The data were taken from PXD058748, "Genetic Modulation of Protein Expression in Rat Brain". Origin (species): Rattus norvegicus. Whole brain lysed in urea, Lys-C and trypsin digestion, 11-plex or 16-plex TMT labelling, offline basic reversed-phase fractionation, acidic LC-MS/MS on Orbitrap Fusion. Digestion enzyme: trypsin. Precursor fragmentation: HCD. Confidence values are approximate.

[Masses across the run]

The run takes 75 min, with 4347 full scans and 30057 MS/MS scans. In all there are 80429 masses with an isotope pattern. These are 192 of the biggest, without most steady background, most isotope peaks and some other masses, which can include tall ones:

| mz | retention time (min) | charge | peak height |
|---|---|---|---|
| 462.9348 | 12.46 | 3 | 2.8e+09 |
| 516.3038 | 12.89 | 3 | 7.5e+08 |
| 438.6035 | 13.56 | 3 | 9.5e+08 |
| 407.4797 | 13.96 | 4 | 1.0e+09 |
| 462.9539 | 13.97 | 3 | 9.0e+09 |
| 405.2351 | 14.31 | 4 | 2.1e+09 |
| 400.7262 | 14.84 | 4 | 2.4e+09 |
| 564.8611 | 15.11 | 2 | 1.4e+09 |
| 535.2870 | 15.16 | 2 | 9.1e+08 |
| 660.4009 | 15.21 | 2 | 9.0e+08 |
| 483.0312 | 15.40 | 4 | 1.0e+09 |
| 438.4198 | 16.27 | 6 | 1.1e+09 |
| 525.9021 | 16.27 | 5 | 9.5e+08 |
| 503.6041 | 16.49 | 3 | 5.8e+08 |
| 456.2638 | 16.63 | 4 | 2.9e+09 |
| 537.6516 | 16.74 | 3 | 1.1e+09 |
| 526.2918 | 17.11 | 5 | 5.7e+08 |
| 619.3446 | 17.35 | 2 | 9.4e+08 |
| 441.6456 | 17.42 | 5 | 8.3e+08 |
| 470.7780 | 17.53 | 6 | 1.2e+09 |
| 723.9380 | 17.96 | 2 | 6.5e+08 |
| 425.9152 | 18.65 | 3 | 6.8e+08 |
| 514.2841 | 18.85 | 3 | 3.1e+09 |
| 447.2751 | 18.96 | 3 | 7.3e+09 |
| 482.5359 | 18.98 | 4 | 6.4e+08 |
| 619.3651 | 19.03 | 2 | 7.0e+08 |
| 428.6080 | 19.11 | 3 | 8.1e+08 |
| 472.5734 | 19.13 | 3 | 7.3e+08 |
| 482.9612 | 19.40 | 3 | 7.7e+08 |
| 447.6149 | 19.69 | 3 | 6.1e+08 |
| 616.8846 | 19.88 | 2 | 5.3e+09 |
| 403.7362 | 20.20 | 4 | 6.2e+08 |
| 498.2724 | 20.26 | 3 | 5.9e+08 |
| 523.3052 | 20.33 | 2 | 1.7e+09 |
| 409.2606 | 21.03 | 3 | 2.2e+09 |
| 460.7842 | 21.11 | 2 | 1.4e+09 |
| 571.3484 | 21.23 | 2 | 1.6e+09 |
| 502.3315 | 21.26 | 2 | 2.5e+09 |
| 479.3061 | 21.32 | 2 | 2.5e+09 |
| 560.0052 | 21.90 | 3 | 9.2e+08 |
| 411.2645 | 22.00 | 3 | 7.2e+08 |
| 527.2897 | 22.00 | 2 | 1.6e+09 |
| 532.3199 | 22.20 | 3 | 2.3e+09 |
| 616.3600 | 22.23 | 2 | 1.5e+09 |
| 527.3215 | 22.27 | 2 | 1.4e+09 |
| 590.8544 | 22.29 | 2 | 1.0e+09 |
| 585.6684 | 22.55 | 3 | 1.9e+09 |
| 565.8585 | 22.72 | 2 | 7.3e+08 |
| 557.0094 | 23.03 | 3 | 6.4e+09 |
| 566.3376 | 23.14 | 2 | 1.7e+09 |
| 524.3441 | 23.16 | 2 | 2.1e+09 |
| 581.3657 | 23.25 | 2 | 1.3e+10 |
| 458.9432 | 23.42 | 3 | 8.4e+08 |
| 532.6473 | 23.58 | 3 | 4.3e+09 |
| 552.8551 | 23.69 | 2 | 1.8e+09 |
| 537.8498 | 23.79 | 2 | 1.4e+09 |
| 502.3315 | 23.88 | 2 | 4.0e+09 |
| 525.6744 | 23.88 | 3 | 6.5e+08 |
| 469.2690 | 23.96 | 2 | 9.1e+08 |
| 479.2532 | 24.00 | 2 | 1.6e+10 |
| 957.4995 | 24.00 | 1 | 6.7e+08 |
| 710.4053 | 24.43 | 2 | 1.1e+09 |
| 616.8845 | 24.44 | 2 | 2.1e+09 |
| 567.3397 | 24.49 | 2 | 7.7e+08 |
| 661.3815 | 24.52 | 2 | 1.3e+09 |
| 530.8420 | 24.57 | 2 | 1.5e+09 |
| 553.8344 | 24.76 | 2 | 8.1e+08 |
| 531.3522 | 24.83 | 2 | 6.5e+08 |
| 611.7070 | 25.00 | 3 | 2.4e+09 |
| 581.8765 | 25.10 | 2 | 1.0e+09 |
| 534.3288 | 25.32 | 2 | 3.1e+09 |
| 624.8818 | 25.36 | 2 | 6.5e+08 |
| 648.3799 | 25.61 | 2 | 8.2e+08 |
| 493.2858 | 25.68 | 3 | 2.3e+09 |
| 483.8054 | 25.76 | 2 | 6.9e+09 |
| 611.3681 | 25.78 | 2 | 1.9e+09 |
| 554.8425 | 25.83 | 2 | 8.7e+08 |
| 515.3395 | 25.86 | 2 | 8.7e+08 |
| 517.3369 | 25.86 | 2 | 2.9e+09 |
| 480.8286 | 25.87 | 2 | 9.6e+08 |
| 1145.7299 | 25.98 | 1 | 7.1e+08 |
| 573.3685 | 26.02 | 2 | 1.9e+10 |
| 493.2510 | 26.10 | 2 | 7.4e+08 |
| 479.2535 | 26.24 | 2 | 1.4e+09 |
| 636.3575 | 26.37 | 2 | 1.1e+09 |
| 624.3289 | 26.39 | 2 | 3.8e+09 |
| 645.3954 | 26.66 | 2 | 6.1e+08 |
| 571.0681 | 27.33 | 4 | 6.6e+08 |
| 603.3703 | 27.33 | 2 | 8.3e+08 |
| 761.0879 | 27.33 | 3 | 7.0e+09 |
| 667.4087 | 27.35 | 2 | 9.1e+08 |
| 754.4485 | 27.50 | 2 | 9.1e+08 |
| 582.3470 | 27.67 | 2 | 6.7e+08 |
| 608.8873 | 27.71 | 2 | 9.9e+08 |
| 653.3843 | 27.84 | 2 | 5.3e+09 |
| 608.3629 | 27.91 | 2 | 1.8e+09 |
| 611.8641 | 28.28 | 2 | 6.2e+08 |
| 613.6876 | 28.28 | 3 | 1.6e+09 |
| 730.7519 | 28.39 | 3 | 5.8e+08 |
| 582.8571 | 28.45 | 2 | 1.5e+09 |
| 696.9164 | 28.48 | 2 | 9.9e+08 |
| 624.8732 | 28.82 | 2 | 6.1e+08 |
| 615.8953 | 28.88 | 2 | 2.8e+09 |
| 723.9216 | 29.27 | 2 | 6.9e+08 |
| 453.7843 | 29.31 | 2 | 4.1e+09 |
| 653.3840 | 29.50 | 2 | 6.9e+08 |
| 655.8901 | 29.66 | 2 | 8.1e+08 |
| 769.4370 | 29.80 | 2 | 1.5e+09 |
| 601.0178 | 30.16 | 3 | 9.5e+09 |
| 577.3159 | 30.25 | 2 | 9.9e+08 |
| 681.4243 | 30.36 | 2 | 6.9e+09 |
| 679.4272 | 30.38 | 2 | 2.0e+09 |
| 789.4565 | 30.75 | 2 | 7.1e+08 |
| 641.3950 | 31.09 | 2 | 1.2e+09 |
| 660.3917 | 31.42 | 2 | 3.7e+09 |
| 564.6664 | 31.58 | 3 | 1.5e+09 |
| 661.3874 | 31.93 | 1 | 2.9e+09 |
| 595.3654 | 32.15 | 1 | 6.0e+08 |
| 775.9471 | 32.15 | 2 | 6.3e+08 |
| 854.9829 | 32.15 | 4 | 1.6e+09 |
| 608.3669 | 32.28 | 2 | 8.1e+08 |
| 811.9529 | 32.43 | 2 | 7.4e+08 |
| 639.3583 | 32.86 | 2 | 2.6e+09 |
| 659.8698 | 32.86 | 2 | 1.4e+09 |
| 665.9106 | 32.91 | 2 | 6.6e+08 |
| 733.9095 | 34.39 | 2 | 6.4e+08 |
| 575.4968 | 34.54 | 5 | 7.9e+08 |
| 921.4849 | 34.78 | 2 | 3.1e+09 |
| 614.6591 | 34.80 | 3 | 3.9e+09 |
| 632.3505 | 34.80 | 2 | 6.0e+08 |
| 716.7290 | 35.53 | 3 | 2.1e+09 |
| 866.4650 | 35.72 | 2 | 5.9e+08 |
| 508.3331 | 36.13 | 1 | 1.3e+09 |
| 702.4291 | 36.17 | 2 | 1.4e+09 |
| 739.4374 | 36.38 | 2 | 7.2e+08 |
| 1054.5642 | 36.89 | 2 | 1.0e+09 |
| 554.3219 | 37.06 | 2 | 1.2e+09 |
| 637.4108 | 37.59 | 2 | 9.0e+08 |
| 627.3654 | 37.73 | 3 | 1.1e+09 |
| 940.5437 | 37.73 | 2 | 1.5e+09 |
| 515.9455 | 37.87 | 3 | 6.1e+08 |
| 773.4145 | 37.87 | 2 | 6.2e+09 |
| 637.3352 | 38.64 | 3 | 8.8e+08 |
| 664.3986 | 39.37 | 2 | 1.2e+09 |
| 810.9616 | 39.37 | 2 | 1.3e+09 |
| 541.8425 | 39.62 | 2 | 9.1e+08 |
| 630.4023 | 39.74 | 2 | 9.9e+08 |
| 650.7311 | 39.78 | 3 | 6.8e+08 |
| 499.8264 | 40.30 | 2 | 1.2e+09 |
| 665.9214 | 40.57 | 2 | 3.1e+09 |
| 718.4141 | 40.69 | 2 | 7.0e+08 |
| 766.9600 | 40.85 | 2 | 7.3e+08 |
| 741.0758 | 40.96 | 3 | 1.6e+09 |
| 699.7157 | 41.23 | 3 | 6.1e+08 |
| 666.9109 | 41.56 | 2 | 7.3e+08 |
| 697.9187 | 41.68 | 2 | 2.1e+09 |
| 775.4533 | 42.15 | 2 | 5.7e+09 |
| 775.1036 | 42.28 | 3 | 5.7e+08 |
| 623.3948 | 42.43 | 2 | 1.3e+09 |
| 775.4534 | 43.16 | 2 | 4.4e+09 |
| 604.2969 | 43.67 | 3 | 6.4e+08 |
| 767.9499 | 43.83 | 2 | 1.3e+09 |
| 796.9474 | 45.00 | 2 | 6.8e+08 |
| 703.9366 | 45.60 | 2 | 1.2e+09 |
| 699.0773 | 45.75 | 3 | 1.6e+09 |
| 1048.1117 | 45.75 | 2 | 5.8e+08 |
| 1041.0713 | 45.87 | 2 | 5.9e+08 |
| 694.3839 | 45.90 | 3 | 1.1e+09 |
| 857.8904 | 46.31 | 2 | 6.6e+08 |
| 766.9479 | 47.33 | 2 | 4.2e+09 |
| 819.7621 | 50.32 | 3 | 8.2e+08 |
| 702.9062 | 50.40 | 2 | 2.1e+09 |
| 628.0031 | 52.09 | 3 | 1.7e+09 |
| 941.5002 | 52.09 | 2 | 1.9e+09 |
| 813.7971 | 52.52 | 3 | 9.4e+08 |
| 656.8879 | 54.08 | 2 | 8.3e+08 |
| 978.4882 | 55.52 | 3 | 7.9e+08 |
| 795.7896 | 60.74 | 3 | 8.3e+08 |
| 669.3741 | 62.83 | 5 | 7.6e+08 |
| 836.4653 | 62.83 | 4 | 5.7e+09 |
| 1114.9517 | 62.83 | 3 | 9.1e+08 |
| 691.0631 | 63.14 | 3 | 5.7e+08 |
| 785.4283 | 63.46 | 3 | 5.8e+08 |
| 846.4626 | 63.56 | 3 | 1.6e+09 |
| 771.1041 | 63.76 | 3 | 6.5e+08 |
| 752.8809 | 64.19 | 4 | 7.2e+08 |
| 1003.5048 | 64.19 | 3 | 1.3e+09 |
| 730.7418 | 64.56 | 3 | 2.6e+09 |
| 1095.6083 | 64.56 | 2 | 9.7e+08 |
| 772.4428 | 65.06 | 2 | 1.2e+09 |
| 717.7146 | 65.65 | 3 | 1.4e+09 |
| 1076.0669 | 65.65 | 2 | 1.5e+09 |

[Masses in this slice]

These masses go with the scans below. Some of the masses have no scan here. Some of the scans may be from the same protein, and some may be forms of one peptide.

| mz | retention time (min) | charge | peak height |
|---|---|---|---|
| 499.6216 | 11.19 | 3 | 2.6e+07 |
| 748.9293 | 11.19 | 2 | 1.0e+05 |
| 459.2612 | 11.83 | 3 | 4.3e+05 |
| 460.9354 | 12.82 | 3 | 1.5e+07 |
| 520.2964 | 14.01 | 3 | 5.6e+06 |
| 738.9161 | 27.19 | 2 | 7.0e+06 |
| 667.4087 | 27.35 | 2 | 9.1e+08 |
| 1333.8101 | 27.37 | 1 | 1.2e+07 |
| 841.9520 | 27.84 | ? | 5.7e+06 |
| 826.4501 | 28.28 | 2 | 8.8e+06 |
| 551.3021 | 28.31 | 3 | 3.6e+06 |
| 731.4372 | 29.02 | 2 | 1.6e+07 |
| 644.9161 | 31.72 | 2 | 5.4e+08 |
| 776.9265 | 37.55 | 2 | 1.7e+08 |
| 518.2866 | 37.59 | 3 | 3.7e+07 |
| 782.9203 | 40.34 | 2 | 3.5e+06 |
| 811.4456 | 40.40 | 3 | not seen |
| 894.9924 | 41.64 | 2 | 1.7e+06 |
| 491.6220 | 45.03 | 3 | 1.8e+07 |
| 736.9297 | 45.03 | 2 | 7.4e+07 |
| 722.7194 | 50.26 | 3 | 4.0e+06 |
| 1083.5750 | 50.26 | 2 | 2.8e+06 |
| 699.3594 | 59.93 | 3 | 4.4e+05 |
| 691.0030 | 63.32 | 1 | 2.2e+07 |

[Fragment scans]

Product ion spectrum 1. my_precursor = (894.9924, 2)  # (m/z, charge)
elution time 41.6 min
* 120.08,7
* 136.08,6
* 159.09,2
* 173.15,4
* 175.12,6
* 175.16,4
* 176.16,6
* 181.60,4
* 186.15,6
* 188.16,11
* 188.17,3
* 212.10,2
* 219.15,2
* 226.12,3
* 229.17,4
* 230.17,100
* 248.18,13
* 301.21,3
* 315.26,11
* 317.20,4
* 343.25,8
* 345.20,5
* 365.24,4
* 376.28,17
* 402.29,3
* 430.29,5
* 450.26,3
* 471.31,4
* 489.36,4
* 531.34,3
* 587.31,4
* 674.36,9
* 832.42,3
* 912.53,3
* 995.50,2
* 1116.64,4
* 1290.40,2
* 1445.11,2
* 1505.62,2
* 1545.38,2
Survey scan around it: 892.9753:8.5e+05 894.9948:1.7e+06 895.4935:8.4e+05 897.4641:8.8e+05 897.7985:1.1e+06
Assigned peaks:
m/z 376.28: y1
m/z 489.36: y2
m/z 343.25: b1
m/z 430.29: b2
m/z 674.36: b4
m/z 832.42: b6
m/z 995.50: b7
m/z 315.26: a1
m/z 402.29: a2
m/z 531.34: a3
m/z 120.08: F immonium
m/z 136.08: Y immonium
m/z 230.17: tag ion
Peptide call: [TMT6plex]-LSEDGTYTGFIK[TMT6plex] (90%)

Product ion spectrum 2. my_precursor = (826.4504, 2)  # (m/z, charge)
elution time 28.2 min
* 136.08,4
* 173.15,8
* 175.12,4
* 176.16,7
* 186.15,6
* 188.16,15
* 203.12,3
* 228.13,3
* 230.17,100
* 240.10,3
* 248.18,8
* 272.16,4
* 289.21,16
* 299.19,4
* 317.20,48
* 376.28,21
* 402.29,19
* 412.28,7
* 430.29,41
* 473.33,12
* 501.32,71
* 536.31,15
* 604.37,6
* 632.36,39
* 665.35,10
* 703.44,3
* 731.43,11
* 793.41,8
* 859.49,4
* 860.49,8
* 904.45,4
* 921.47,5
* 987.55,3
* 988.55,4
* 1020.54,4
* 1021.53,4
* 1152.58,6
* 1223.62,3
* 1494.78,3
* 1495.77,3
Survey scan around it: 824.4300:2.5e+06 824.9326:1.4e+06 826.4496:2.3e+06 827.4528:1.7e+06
Assigned peaks:
m/z 376.28: y1
m/z 536.31: y2
m/z 665.35: y3
m/z 793.41: y4
m/z 921.47: y5
m/z 1020.54: y6
m/z 317.20: b1
m/z 430.29: b2
m/z 501.32: b3
m/z 632.36: b4
m/z 731.43: b5
m/z 859.49: b6
m/z 987.55: b7
m/z 904.45: y5-NH3
m/z 412.28: b2-H2O
m/z 289.21: a1
m/z 402.29: a2
m/z 473.33: a3
m/z 604.37: a4
m/z 703.44: a5
m/z 228.13: internal VQ
m/z 230.17: tag ion
m/z 1021.53: y6 iso1
Peptide call: [TMT6plex]-SLAMVQQEC[Carbamidomethyl]K[TMT6plex] (99%)

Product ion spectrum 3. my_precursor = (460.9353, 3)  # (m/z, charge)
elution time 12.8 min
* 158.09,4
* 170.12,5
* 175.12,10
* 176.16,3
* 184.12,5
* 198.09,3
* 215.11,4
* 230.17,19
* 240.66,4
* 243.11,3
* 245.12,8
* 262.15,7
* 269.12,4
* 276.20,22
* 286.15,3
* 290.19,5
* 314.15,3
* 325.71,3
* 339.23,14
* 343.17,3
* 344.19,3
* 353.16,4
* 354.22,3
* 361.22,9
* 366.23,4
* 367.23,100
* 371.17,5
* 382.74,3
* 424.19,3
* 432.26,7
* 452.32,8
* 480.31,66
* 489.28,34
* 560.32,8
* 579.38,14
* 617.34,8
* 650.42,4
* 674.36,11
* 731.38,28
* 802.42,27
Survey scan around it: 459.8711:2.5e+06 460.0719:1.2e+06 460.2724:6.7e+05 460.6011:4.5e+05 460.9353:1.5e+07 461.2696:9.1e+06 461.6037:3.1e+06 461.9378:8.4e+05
Assigned peaks:
m/z 175.12: y1
m/z 262.15: y2
m/z 361.22: y3
m/z 432.26: y4
m/z 489.28: y5
m/z 560.32: y6
m/z 617.34: y7
m/z 674.36: y8
m/z 731.38: y9
m/z 802.42: y10
m/z 367.23: b1
m/z 184.12: b1²⁺
m/z 480.31: b2
m/z 240.66: b2²⁺
m/z 579.38: b3
m/z 290.19: b3²⁺
m/z 650.42: b4
m/z 325.71: b4²⁺
m/z 354.22: b5²⁺
m/z 382.74: b6²⁺
m/z 158.09: y1-NH3
m/z 245.12: y2-NH3
m/z 344.19: y3-NH3
m/z 339.23: a1
m/z 452.32: a2
m/z 243.11: internal AGGG
m/z 230.17: tag ion
Peptide call: [TMT6plex]-HLVAGGGAGAVSR (99%)

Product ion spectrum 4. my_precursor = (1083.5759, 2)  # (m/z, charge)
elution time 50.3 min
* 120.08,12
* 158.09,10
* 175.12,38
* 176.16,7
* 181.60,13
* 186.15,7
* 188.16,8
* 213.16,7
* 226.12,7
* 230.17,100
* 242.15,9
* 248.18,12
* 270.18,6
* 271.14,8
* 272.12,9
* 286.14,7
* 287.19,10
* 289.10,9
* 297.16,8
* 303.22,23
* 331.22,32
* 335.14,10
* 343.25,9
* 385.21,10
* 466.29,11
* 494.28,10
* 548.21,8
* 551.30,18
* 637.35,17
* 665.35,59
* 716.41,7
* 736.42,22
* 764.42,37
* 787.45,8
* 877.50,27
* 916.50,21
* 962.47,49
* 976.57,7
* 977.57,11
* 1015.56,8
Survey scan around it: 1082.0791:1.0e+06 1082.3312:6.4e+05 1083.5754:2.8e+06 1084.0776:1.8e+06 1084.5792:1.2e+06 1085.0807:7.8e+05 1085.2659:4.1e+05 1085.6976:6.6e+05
Assigned peaks:
m/z 175.12: y1
m/z 962.47: y8
m/z 331.22: b1
m/z 494.28: b2
m/z 551.30: b3
m/z 665.35: b4
m/z 764.42: b5
m/z 877.50: b6
m/z 976.57: b7
m/z 158.09: y1-NH3
m/z 548.21: y4-NH3
m/z 303.22: a1
m/z 466.29: a2
m/z 637.35: a4
m/z 736.42: a5
m/z 213.16: internal VL
m/z 242.15: internal IQ
m/z 270.18: internal GVI
m/z 271.14: internal GNV
m/z 272.12: internal DGV
m/z 286.14: internal LDG
m/z 289.10: internal QC[Carbamidomethyl]
m/z 335.14: internal YGN
m/z 385.21: internal VLDG
m/z 230.17: tag ion
Peptide call: [TMT6plex]-TYGNVLVLDGVIQC[Carbamidomethyl]TER (99%)

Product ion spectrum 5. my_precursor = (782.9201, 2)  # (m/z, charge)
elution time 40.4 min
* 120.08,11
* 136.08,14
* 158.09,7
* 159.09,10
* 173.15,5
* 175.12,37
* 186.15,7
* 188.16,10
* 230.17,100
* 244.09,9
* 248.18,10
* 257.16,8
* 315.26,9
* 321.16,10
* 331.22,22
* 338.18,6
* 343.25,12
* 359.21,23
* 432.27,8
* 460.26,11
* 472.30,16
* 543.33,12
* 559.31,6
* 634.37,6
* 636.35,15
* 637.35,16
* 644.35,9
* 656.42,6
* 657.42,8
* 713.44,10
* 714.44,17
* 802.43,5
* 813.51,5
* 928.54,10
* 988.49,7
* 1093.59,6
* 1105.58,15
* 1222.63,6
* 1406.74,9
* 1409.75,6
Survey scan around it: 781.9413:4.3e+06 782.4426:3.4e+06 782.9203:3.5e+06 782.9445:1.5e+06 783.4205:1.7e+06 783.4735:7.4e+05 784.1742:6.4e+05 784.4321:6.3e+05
Assigned peaks:
m/z 175.12: y1
m/z 634.37: y6
m/z 1105.58: y10
m/z 359.21: b1
m/z 460.26: b2
m/z 644.35: b4
m/z 988.49: b7
m/z 158.09: y1-NH3
m/z 257.16: y2-NH3
m/z 331.22: a1
m/z 432.27: a2
m/z 120.08: F immonium
m/z 159.09: W immonium
m/z 230.17: tag ion
Peptide call: [TMT6plex]-ETPSWTGVGFVR (99%)
Further peaks fit a co-eluting peptide: [TMT6plex]-LEALGVDQAVYR, charge 2, m/z 781.94; its peaks: y2 338.18, b2 472.30, b3 543.33, y5 636.35, b4 656.42, b5 713.44

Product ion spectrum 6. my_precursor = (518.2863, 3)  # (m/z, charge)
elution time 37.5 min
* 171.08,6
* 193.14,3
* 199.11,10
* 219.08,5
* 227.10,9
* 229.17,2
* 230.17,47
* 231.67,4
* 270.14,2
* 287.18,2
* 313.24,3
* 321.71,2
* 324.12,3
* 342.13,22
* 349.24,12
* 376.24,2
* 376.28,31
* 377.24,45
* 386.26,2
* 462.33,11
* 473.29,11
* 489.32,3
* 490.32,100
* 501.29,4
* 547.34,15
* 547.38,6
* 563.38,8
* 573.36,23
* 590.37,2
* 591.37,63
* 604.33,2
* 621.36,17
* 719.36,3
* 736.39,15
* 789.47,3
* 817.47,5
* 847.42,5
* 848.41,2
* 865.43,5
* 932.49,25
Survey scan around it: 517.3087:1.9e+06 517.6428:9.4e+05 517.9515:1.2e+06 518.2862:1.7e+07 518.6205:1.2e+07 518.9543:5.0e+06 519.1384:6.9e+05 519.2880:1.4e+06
Assigned peaks:
m/z 376.28: y1
m/z 621.36: y3
m/z 736.39: y4
m/z 865.43: y5
m/z 377.24: b1
m/z 490.32: b2
m/z 591.37: b3
m/z 817.47: b5
m/z 932.49: b6
m/z 473.29: y2-NH3
m/z 604.33: y3-NH3
m/z 719.36: y4-NH3
m/z 847.42: y5-H2O
m/z 848.41: y5-NH3
m/z 573.36: b3-H2O
m/z 349.24: a1
m/z 462.33: a2
m/z 563.38: a3
m/z 789.47: a5
m/z 199.11: internal TP
m/z 227.10: internal PE
m/z 324.12: internal PED-H2O
m/z 342.13: internal PED
m/z 230.17: tag ion
Peptide call: [TMT6plex]-FITPEDMNK[TMT6plex] (99%)

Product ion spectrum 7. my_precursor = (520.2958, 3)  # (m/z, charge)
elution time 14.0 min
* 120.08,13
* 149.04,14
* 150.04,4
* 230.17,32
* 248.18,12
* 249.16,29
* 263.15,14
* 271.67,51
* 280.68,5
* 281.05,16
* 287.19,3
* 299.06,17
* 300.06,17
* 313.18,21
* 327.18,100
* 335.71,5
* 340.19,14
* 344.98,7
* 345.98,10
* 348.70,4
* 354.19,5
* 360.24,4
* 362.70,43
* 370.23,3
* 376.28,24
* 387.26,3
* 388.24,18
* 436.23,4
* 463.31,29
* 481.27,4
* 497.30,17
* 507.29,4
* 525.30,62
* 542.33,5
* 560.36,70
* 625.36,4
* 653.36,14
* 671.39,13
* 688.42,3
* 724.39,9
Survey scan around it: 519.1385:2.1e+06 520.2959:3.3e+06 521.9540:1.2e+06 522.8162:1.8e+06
Assigned peaks:
m/z 376.28: y1
m/z 463.31: y2
m/z 560.36: y3
m/z 280.68: y3²⁺
m/z 688.42: y4
m/z 287.19: b1
m/z 388.24: b2
m/z 525.30: b3
m/z 263.15: b3²⁺
m/z 653.36: b4
m/z 327.18: b4²⁺
m/z 724.39: b5
m/z 362.70: b5²⁺
m/z 436.23: b6²⁺
m/z 671.39: y4-NH3
m/z 335.71: y4-H2O²⁺
m/z 370.23: b2-H2O
m/z 507.29: b3-H2O
m/z 354.19: b5-NH3²⁺
m/z 360.24: a2
m/z 497.30: a3
m/z 625.36: a4
m/z 120.08: F immonium
m/z 230.17: tag ion
Peptide call: [TMT6plex]-GTHQAFQPSK[TMT6plex] (99%)

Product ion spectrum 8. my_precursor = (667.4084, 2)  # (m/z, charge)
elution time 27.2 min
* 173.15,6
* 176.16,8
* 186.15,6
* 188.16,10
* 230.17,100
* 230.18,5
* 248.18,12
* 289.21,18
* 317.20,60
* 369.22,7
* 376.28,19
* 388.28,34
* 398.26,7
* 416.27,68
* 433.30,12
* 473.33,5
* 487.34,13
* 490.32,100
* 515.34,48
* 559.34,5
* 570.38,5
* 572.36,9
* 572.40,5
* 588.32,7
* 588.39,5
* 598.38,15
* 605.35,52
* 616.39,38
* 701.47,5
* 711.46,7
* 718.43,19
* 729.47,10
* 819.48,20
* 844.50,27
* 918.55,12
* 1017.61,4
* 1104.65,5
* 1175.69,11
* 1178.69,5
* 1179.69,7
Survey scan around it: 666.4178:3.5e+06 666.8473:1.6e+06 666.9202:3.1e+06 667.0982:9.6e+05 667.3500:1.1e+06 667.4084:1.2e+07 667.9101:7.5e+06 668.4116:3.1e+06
Assigned peaks:
m/z 376.28: y1
m/z 433.30: y2
m/z 490.32: y3
m/z 605.35: y4
m/z 718.43: y5
m/z 819.48: y6
m/z 918.55: y7
m/z 1017.61: y8
m/z 317.20: b1
m/z 416.27: b2
m/z 515.34: b3
m/z 616.39: b4
m/z 729.47: b5
m/z 844.50: b6
m/z 588.32: y4-NH3
m/z 398.26: b2-H2O
m/z 598.38: b4-H2O
m/z 711.46: b5-H2O
m/z 289.21: a1
m/z 388.28: a2
m/z 487.34: a3
m/z 588.39: a4
m/z 701.47: a5
m/z 230.17: tag ion
Peptide call: [TMT6plex]-SVVTLDGGK[TMT6plex] (99%)

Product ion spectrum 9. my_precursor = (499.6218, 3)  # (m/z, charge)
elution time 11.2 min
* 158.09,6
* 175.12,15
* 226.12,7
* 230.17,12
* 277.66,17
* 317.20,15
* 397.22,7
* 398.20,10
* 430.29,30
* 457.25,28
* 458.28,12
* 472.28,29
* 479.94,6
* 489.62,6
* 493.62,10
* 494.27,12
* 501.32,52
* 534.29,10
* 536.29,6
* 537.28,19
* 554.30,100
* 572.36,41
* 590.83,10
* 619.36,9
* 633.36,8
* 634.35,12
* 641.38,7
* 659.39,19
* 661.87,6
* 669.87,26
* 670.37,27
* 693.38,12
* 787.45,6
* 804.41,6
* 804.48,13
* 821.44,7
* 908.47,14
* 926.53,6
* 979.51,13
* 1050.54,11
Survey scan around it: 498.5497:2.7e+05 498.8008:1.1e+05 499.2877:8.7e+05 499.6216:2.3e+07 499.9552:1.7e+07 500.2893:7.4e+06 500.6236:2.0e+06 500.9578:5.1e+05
Assigned peaks:
m/z 175.12: y1
m/z 457.25: y4
m/z 554.30: y5
m/z 277.66: y5²⁺
m/z 534.29: y10²⁺
m/z 590.83: y11²⁺
m/z 317.20: b1
m/z 430.29: b2
m/z 501.32: b3
m/z 572.36: b4
m/z 659.39: b5
m/z 787.45: b6
m/z 472.28: b7²⁺
m/z 633.36: b10²⁺
m/z 661.87: b11²⁺
m/z 158.09: y1-NH3
m/z 537.28: y5-NH3
m/z 693.38: y6-NH3
m/z 821.44: y7-NH3
m/z 908.47: y8-NH3
m/z 979.51: y9-NH3
m/z 1050.54: y10-NH3
m/z 641.38: b5-H2O
m/z 926.53: b7-NH3
m/z 493.62: parent-H2O³⁺
m/z 226.12: internal PQ
m/z 230.17: tag ion
Peptide call: [TMT6plex]-SLAASQRPPQGR (99%)

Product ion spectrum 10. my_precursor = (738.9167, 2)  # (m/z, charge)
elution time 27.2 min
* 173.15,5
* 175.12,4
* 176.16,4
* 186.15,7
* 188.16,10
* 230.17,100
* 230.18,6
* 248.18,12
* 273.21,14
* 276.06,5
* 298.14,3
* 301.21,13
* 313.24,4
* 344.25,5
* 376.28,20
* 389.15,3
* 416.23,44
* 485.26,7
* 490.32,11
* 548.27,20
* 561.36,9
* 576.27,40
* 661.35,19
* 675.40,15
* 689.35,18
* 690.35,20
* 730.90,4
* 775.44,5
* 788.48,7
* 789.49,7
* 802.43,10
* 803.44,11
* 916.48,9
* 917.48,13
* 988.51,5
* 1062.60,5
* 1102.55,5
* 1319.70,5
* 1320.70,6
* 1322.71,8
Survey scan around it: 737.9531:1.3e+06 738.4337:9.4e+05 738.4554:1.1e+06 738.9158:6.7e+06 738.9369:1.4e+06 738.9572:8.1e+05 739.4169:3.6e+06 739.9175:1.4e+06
Assigned peaks:
m/z 376.28: y1
m/z 490.32: y2
m/z 561.36: y3
m/z 675.40: y4
m/z 788.48: y5
m/z 301.21: b1
m/z 416.23: b2
m/z 576.27: b3
m/z 689.35: b4
m/z 802.43: b5
m/z 916.48: b6
m/z 273.21: a1
m/z 548.27: a3
m/z 661.35: a4
m/z 276.06: internal DC[Carbamidomethyl]
m/z 389.15: internal DC[Carbamidomethyl]I
m/z 230.17: tag ion
Peptide call: [TMT6plex]-ADC[Carbamidomethyl]IINANK[TMT6plex] (99%)

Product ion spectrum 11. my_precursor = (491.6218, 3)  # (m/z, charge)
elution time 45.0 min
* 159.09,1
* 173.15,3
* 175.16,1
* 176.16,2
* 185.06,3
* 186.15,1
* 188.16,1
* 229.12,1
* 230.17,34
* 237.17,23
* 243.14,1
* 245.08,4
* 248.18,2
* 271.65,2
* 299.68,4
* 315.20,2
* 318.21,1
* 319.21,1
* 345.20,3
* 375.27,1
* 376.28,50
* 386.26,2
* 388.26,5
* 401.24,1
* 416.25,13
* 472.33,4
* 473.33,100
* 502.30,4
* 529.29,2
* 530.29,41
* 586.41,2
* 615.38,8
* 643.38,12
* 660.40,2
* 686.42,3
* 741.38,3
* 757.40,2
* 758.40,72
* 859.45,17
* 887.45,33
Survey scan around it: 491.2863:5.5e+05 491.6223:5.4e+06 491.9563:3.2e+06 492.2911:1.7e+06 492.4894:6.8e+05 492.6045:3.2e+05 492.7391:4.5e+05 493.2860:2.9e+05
Assigned peaks:
m/z 376.28: y1
m/z 473.33: y2
m/z 237.17: y2²⁺
m/z 586.41: y3
m/z 416.25: b1
m/z 530.29: b2
m/z 643.38: b3
m/z 758.40: b4
m/z 887.45: b5
m/z 741.38: b4-NH3
m/z 388.26: a1
m/z 502.30: a2
m/z 615.38: a3
m/z 859.45: a5
m/z 229.12: internal LD
m/z 245.08: internal DE
m/z 159.09: W immonium
m/z 230.17: tag ion
Peptide call: [TMT6plex]-WNLDELPK[TMT6plex] (99%)

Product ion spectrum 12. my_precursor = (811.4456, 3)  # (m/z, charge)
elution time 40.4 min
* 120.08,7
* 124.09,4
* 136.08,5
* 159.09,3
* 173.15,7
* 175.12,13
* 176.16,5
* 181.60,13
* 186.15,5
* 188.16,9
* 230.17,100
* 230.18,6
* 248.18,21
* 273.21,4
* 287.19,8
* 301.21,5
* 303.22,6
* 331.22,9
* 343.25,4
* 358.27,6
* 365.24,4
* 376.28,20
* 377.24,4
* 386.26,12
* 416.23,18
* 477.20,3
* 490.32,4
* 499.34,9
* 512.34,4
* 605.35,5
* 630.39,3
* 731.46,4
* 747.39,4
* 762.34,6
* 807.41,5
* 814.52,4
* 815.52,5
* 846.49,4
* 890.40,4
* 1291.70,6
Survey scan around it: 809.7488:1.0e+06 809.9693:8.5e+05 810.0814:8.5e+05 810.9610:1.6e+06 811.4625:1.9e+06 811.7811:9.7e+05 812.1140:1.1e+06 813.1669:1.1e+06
Assigned peaks:
m/z 376.28: y1
m/z 490.32: y2
m/z 731.46: y4
m/z 846.49: y5
m/z 301.21: b1
m/z 416.23: b2
m/z 762.34: b4
m/z 890.40: b5
m/z 358.27: y1-H2O
m/z 273.21: a1
m/z 159.09: W immonium
m/z 230.17: tag ion
Peptide call: [TMT6plex]-ADWC[Carbamidomethyl]QPLK[TMT6plex]EDLQNK[TMT6plex] (98%)

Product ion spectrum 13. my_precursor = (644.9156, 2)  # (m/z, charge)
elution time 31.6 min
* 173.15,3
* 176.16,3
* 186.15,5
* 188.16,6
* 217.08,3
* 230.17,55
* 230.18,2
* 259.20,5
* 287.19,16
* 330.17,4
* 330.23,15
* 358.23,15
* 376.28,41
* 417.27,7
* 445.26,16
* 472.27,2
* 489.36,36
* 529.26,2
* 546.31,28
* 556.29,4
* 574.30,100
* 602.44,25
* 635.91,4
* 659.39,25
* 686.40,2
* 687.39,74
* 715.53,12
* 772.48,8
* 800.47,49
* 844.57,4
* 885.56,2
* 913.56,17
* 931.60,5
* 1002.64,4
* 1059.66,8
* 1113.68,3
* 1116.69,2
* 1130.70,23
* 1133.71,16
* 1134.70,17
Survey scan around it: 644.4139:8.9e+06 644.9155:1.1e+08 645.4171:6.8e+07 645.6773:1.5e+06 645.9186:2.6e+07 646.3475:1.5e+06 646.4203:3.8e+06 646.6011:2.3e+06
Assigned peaks:
m/z 376.28: y1
m/z 489.36: y2
m/z 602.44: y3
m/z 715.53: y4
m/z 844.57: y5
m/z 931.60: y6
m/z 1002.64: y7
m/z 287.19: b1
m/z 358.23: b2
m/z 445.26: b3
m/z 574.30: b4
m/z 687.39: b5
m/z 800.47: b6
m/z 913.56: b7
m/z 556.29: b4-H2O
m/z 259.20: a1
m/z 330.23: a2
m/z 417.27: a3
m/z 546.31: a4
m/z 659.39: a5
m/z 772.48: a6
m/z 885.56: a7
m/z 635.91: parent-H2O²⁺
m/z 217.08: internal SE
m/z 330.17: internal SEI
m/z 230.17: tag ion
Peptide call: [TMT6plex]-GASEILLK[TMT6plex] (50%); or [TMT6plex]-GASEIILK[TMT6plex] (50%)
I/L variants: identical fragment masses.

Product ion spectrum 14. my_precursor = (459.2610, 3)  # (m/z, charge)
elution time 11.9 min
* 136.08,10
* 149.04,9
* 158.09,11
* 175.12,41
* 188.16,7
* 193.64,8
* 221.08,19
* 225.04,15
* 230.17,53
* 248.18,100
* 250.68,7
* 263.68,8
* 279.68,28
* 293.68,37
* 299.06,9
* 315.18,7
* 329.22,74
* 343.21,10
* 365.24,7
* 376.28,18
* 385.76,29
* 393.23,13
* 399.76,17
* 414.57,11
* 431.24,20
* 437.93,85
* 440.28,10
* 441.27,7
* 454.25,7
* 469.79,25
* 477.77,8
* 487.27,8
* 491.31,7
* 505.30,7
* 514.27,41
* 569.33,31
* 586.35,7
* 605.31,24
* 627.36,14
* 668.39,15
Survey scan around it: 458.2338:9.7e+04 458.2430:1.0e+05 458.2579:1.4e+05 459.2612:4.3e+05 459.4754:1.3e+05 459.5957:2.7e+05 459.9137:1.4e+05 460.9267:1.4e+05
Assigned peaks:
m/z 175.12: y1
m/z 431.24: y4
m/z 193.64: b1²⁺
m/z 586.35: b3
m/z 293.68: b3²⁺
m/z 343.21: b4²⁺
m/z 399.76: b5²⁺
m/z 158.09: y1-NH3
m/z 514.27: y5-CH4SO
m/z 627.36: y6-CH4SO
m/z 440.28: b2-NH3
m/z 569.33: b3-NH3
m/z 668.39: b4-NH3
m/z 437.93: parent-CH4SO³⁺
m/z 230.17: tag ion
Peptide call: [TMT6plex]-RAEVLM[Oxidation]GAQR (99%)

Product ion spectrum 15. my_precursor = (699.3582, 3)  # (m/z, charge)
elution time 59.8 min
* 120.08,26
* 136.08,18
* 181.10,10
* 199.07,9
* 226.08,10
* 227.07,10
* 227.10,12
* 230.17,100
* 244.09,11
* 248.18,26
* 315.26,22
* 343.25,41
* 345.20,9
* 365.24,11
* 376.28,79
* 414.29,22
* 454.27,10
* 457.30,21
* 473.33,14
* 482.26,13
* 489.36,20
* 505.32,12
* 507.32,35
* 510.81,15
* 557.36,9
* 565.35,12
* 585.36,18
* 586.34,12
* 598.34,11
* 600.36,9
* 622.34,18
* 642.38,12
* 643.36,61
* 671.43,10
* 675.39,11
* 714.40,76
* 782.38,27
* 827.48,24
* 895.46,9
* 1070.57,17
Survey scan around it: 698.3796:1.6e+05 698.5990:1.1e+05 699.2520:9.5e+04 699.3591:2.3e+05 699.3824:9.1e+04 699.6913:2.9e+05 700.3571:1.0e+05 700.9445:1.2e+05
Assigned peaks:
m/z 376.28: y1
m/z 507.32: y2
m/z 622.34: y3
m/z 782.38: y4
m/z 895.46: y5
m/z 343.25: b1
m/z 414.29: b2
m/z 643.36: b4
m/z 714.40: b5
m/z 827.48: b6
m/z 1070.57: b8
m/z 315.26: a1
m/z 244.09: internal QD
m/z 230.17: tag ion
Peptide call: [TMT6plex]-IANDAIQDMLC[Carbamidomethyl]DMK[TMT6plex] (99%)

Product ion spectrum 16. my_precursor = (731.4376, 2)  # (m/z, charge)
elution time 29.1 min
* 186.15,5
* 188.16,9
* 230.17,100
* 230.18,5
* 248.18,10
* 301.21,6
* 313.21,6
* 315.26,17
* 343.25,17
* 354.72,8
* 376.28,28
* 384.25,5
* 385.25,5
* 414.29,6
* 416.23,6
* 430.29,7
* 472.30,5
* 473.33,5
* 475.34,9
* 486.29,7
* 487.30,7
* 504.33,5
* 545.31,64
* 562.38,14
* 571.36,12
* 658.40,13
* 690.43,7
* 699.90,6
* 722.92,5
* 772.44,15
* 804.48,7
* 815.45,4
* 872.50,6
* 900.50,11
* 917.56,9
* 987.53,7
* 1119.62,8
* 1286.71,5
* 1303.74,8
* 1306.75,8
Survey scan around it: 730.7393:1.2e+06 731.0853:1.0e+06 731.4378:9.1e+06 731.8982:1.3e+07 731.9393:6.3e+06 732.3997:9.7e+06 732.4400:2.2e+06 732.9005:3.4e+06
Assigned peaks:
m/z 376.28: y1
m/z 475.34: y2
m/z 562.38: y3
m/z 690.43: y4
m/z 804.48: y5
m/z 917.56: y6
m/z 1119.62: y8
m/z 343.25: b1
m/z 430.29: b2
m/z 545.31: b3
m/z 658.40: b4
m/z 772.44: b5
m/z 900.50: b6
m/z 987.53: b7
m/z 315.26: a1
m/z 872.50: a6
m/z 722.92: parent-NH3²⁺
m/z 230.17: tag ion
Peptide call: [TMT6plex]-LSDINQSVK[TMT6plex] (99%)

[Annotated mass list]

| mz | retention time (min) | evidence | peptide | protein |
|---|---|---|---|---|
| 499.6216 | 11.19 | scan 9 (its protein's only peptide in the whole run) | [TMT6plex]-SLAASQRPPQGR | Dolichol-phosphate mannosyltransferase subunit 1 (A6JXN6) (rests on one peptide) |
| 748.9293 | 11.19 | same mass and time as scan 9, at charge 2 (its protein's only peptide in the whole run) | [TMT6plex]-SLAASQRPPQGR | Dolichol-phosphate mannosyltransferase subunit 1 (A6JXN6) (rests on one peptide) |
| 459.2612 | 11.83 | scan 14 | [TMT6plex]-RAEVLM[Oxidation]GAQR | Lamb2 |
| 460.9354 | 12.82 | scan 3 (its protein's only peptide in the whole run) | [TMT6plex]-HLVAGGGAGAVSR | Slc25a25 (rests on one peptide) |
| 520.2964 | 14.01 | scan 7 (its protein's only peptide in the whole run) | [TMT6plex]-GTHQAFQPSK[TMT6plex] | Usp19 (rests on one peptide) |
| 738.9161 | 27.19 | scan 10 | [TMT6plex]-ADC[Carbamidomethyl]IINANK[TMT6plex] | Afm |
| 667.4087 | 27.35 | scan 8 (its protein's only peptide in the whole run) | [TMT6plex]-SVVTLDGGK[TMT6plex] | Fabp3 (rests on one peptide) |
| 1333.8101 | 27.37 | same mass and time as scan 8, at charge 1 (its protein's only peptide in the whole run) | [TMT6plex]-SVVTLDGGK[TMT6plex] | Fabp3 (rests on one peptide) |
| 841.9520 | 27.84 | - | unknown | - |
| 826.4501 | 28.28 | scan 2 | [TMT6plex]-SLAMVQQEC[Carbamidomethyl]K[TMT6plex] | Afm |
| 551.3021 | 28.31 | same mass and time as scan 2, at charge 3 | [TMT6plex]-SLAMVQQEC[Carbamidomethyl]K[TMT6plex] | Afm |
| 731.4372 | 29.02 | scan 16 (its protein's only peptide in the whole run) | [TMT6plex]-LSDINQSVK[TMT6plex] | Fars2 (rests on one peptide) |
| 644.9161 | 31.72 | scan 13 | [TMT6plex]-GASEILLK[TMT6plex] (I or L uncertain) | Atp2b3 (or a close relative) |
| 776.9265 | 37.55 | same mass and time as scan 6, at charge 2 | [TMT6plex]-FITPEDMNK[TMT6plex] | Hspa4l |
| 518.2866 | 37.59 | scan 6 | [TMT6plex]-FITPEDMNK[TMT6plex] | Hspa4l |
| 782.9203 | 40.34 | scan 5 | [TMT6plex]-ETPSWTGVGFVR | Lamb2 |
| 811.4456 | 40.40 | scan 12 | [TMT6plex]-ADWC[Carbamidomethyl]QPLK[TMT6plex]EDLQNK[TMT6plex] | Afm |
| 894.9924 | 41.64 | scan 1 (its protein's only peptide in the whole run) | [TMT6plex]-LSEDGTYTGFIK[TMT6plex] | Rassf5 (rests on one peptide) |
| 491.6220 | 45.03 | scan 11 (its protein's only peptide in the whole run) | [TMT6plex]-WNLDELPK[TMT6plex] | Ddx5 (rests on one peptide) |
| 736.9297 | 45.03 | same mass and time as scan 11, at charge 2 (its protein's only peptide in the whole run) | [TMT6plex]-WNLDELPK[TMT6plex] | Ddx5 (rests on one peptide) |
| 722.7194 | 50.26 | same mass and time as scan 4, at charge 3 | [TMT6plex]-TYGNVLVLDGVIQC[Carbamidomethyl]TER | Srm |
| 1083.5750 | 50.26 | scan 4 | [TMT6plex]-TYGNVLVLDGVIQC[Carbamidomethyl]TER | Srm |
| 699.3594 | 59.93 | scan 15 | [TMT6plex]-IANDAIQDMLC[Carbamidomethyl]DMK[TMT6plex] | Afm |
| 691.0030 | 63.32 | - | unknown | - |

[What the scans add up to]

- Scans 2, 10, 12 and 15: 4 peptides of Afamin (Afm, P36953). These scans cover residues 89-102, 311-319, 408-417 and 533-546 of its 608 residues.
- Scans 5 and 14: 2 peptides of Laminin subunit beta-2 (Lamb2, P15800). These scans cover residues 593-604 and 1370-1379 of its 1801 residues.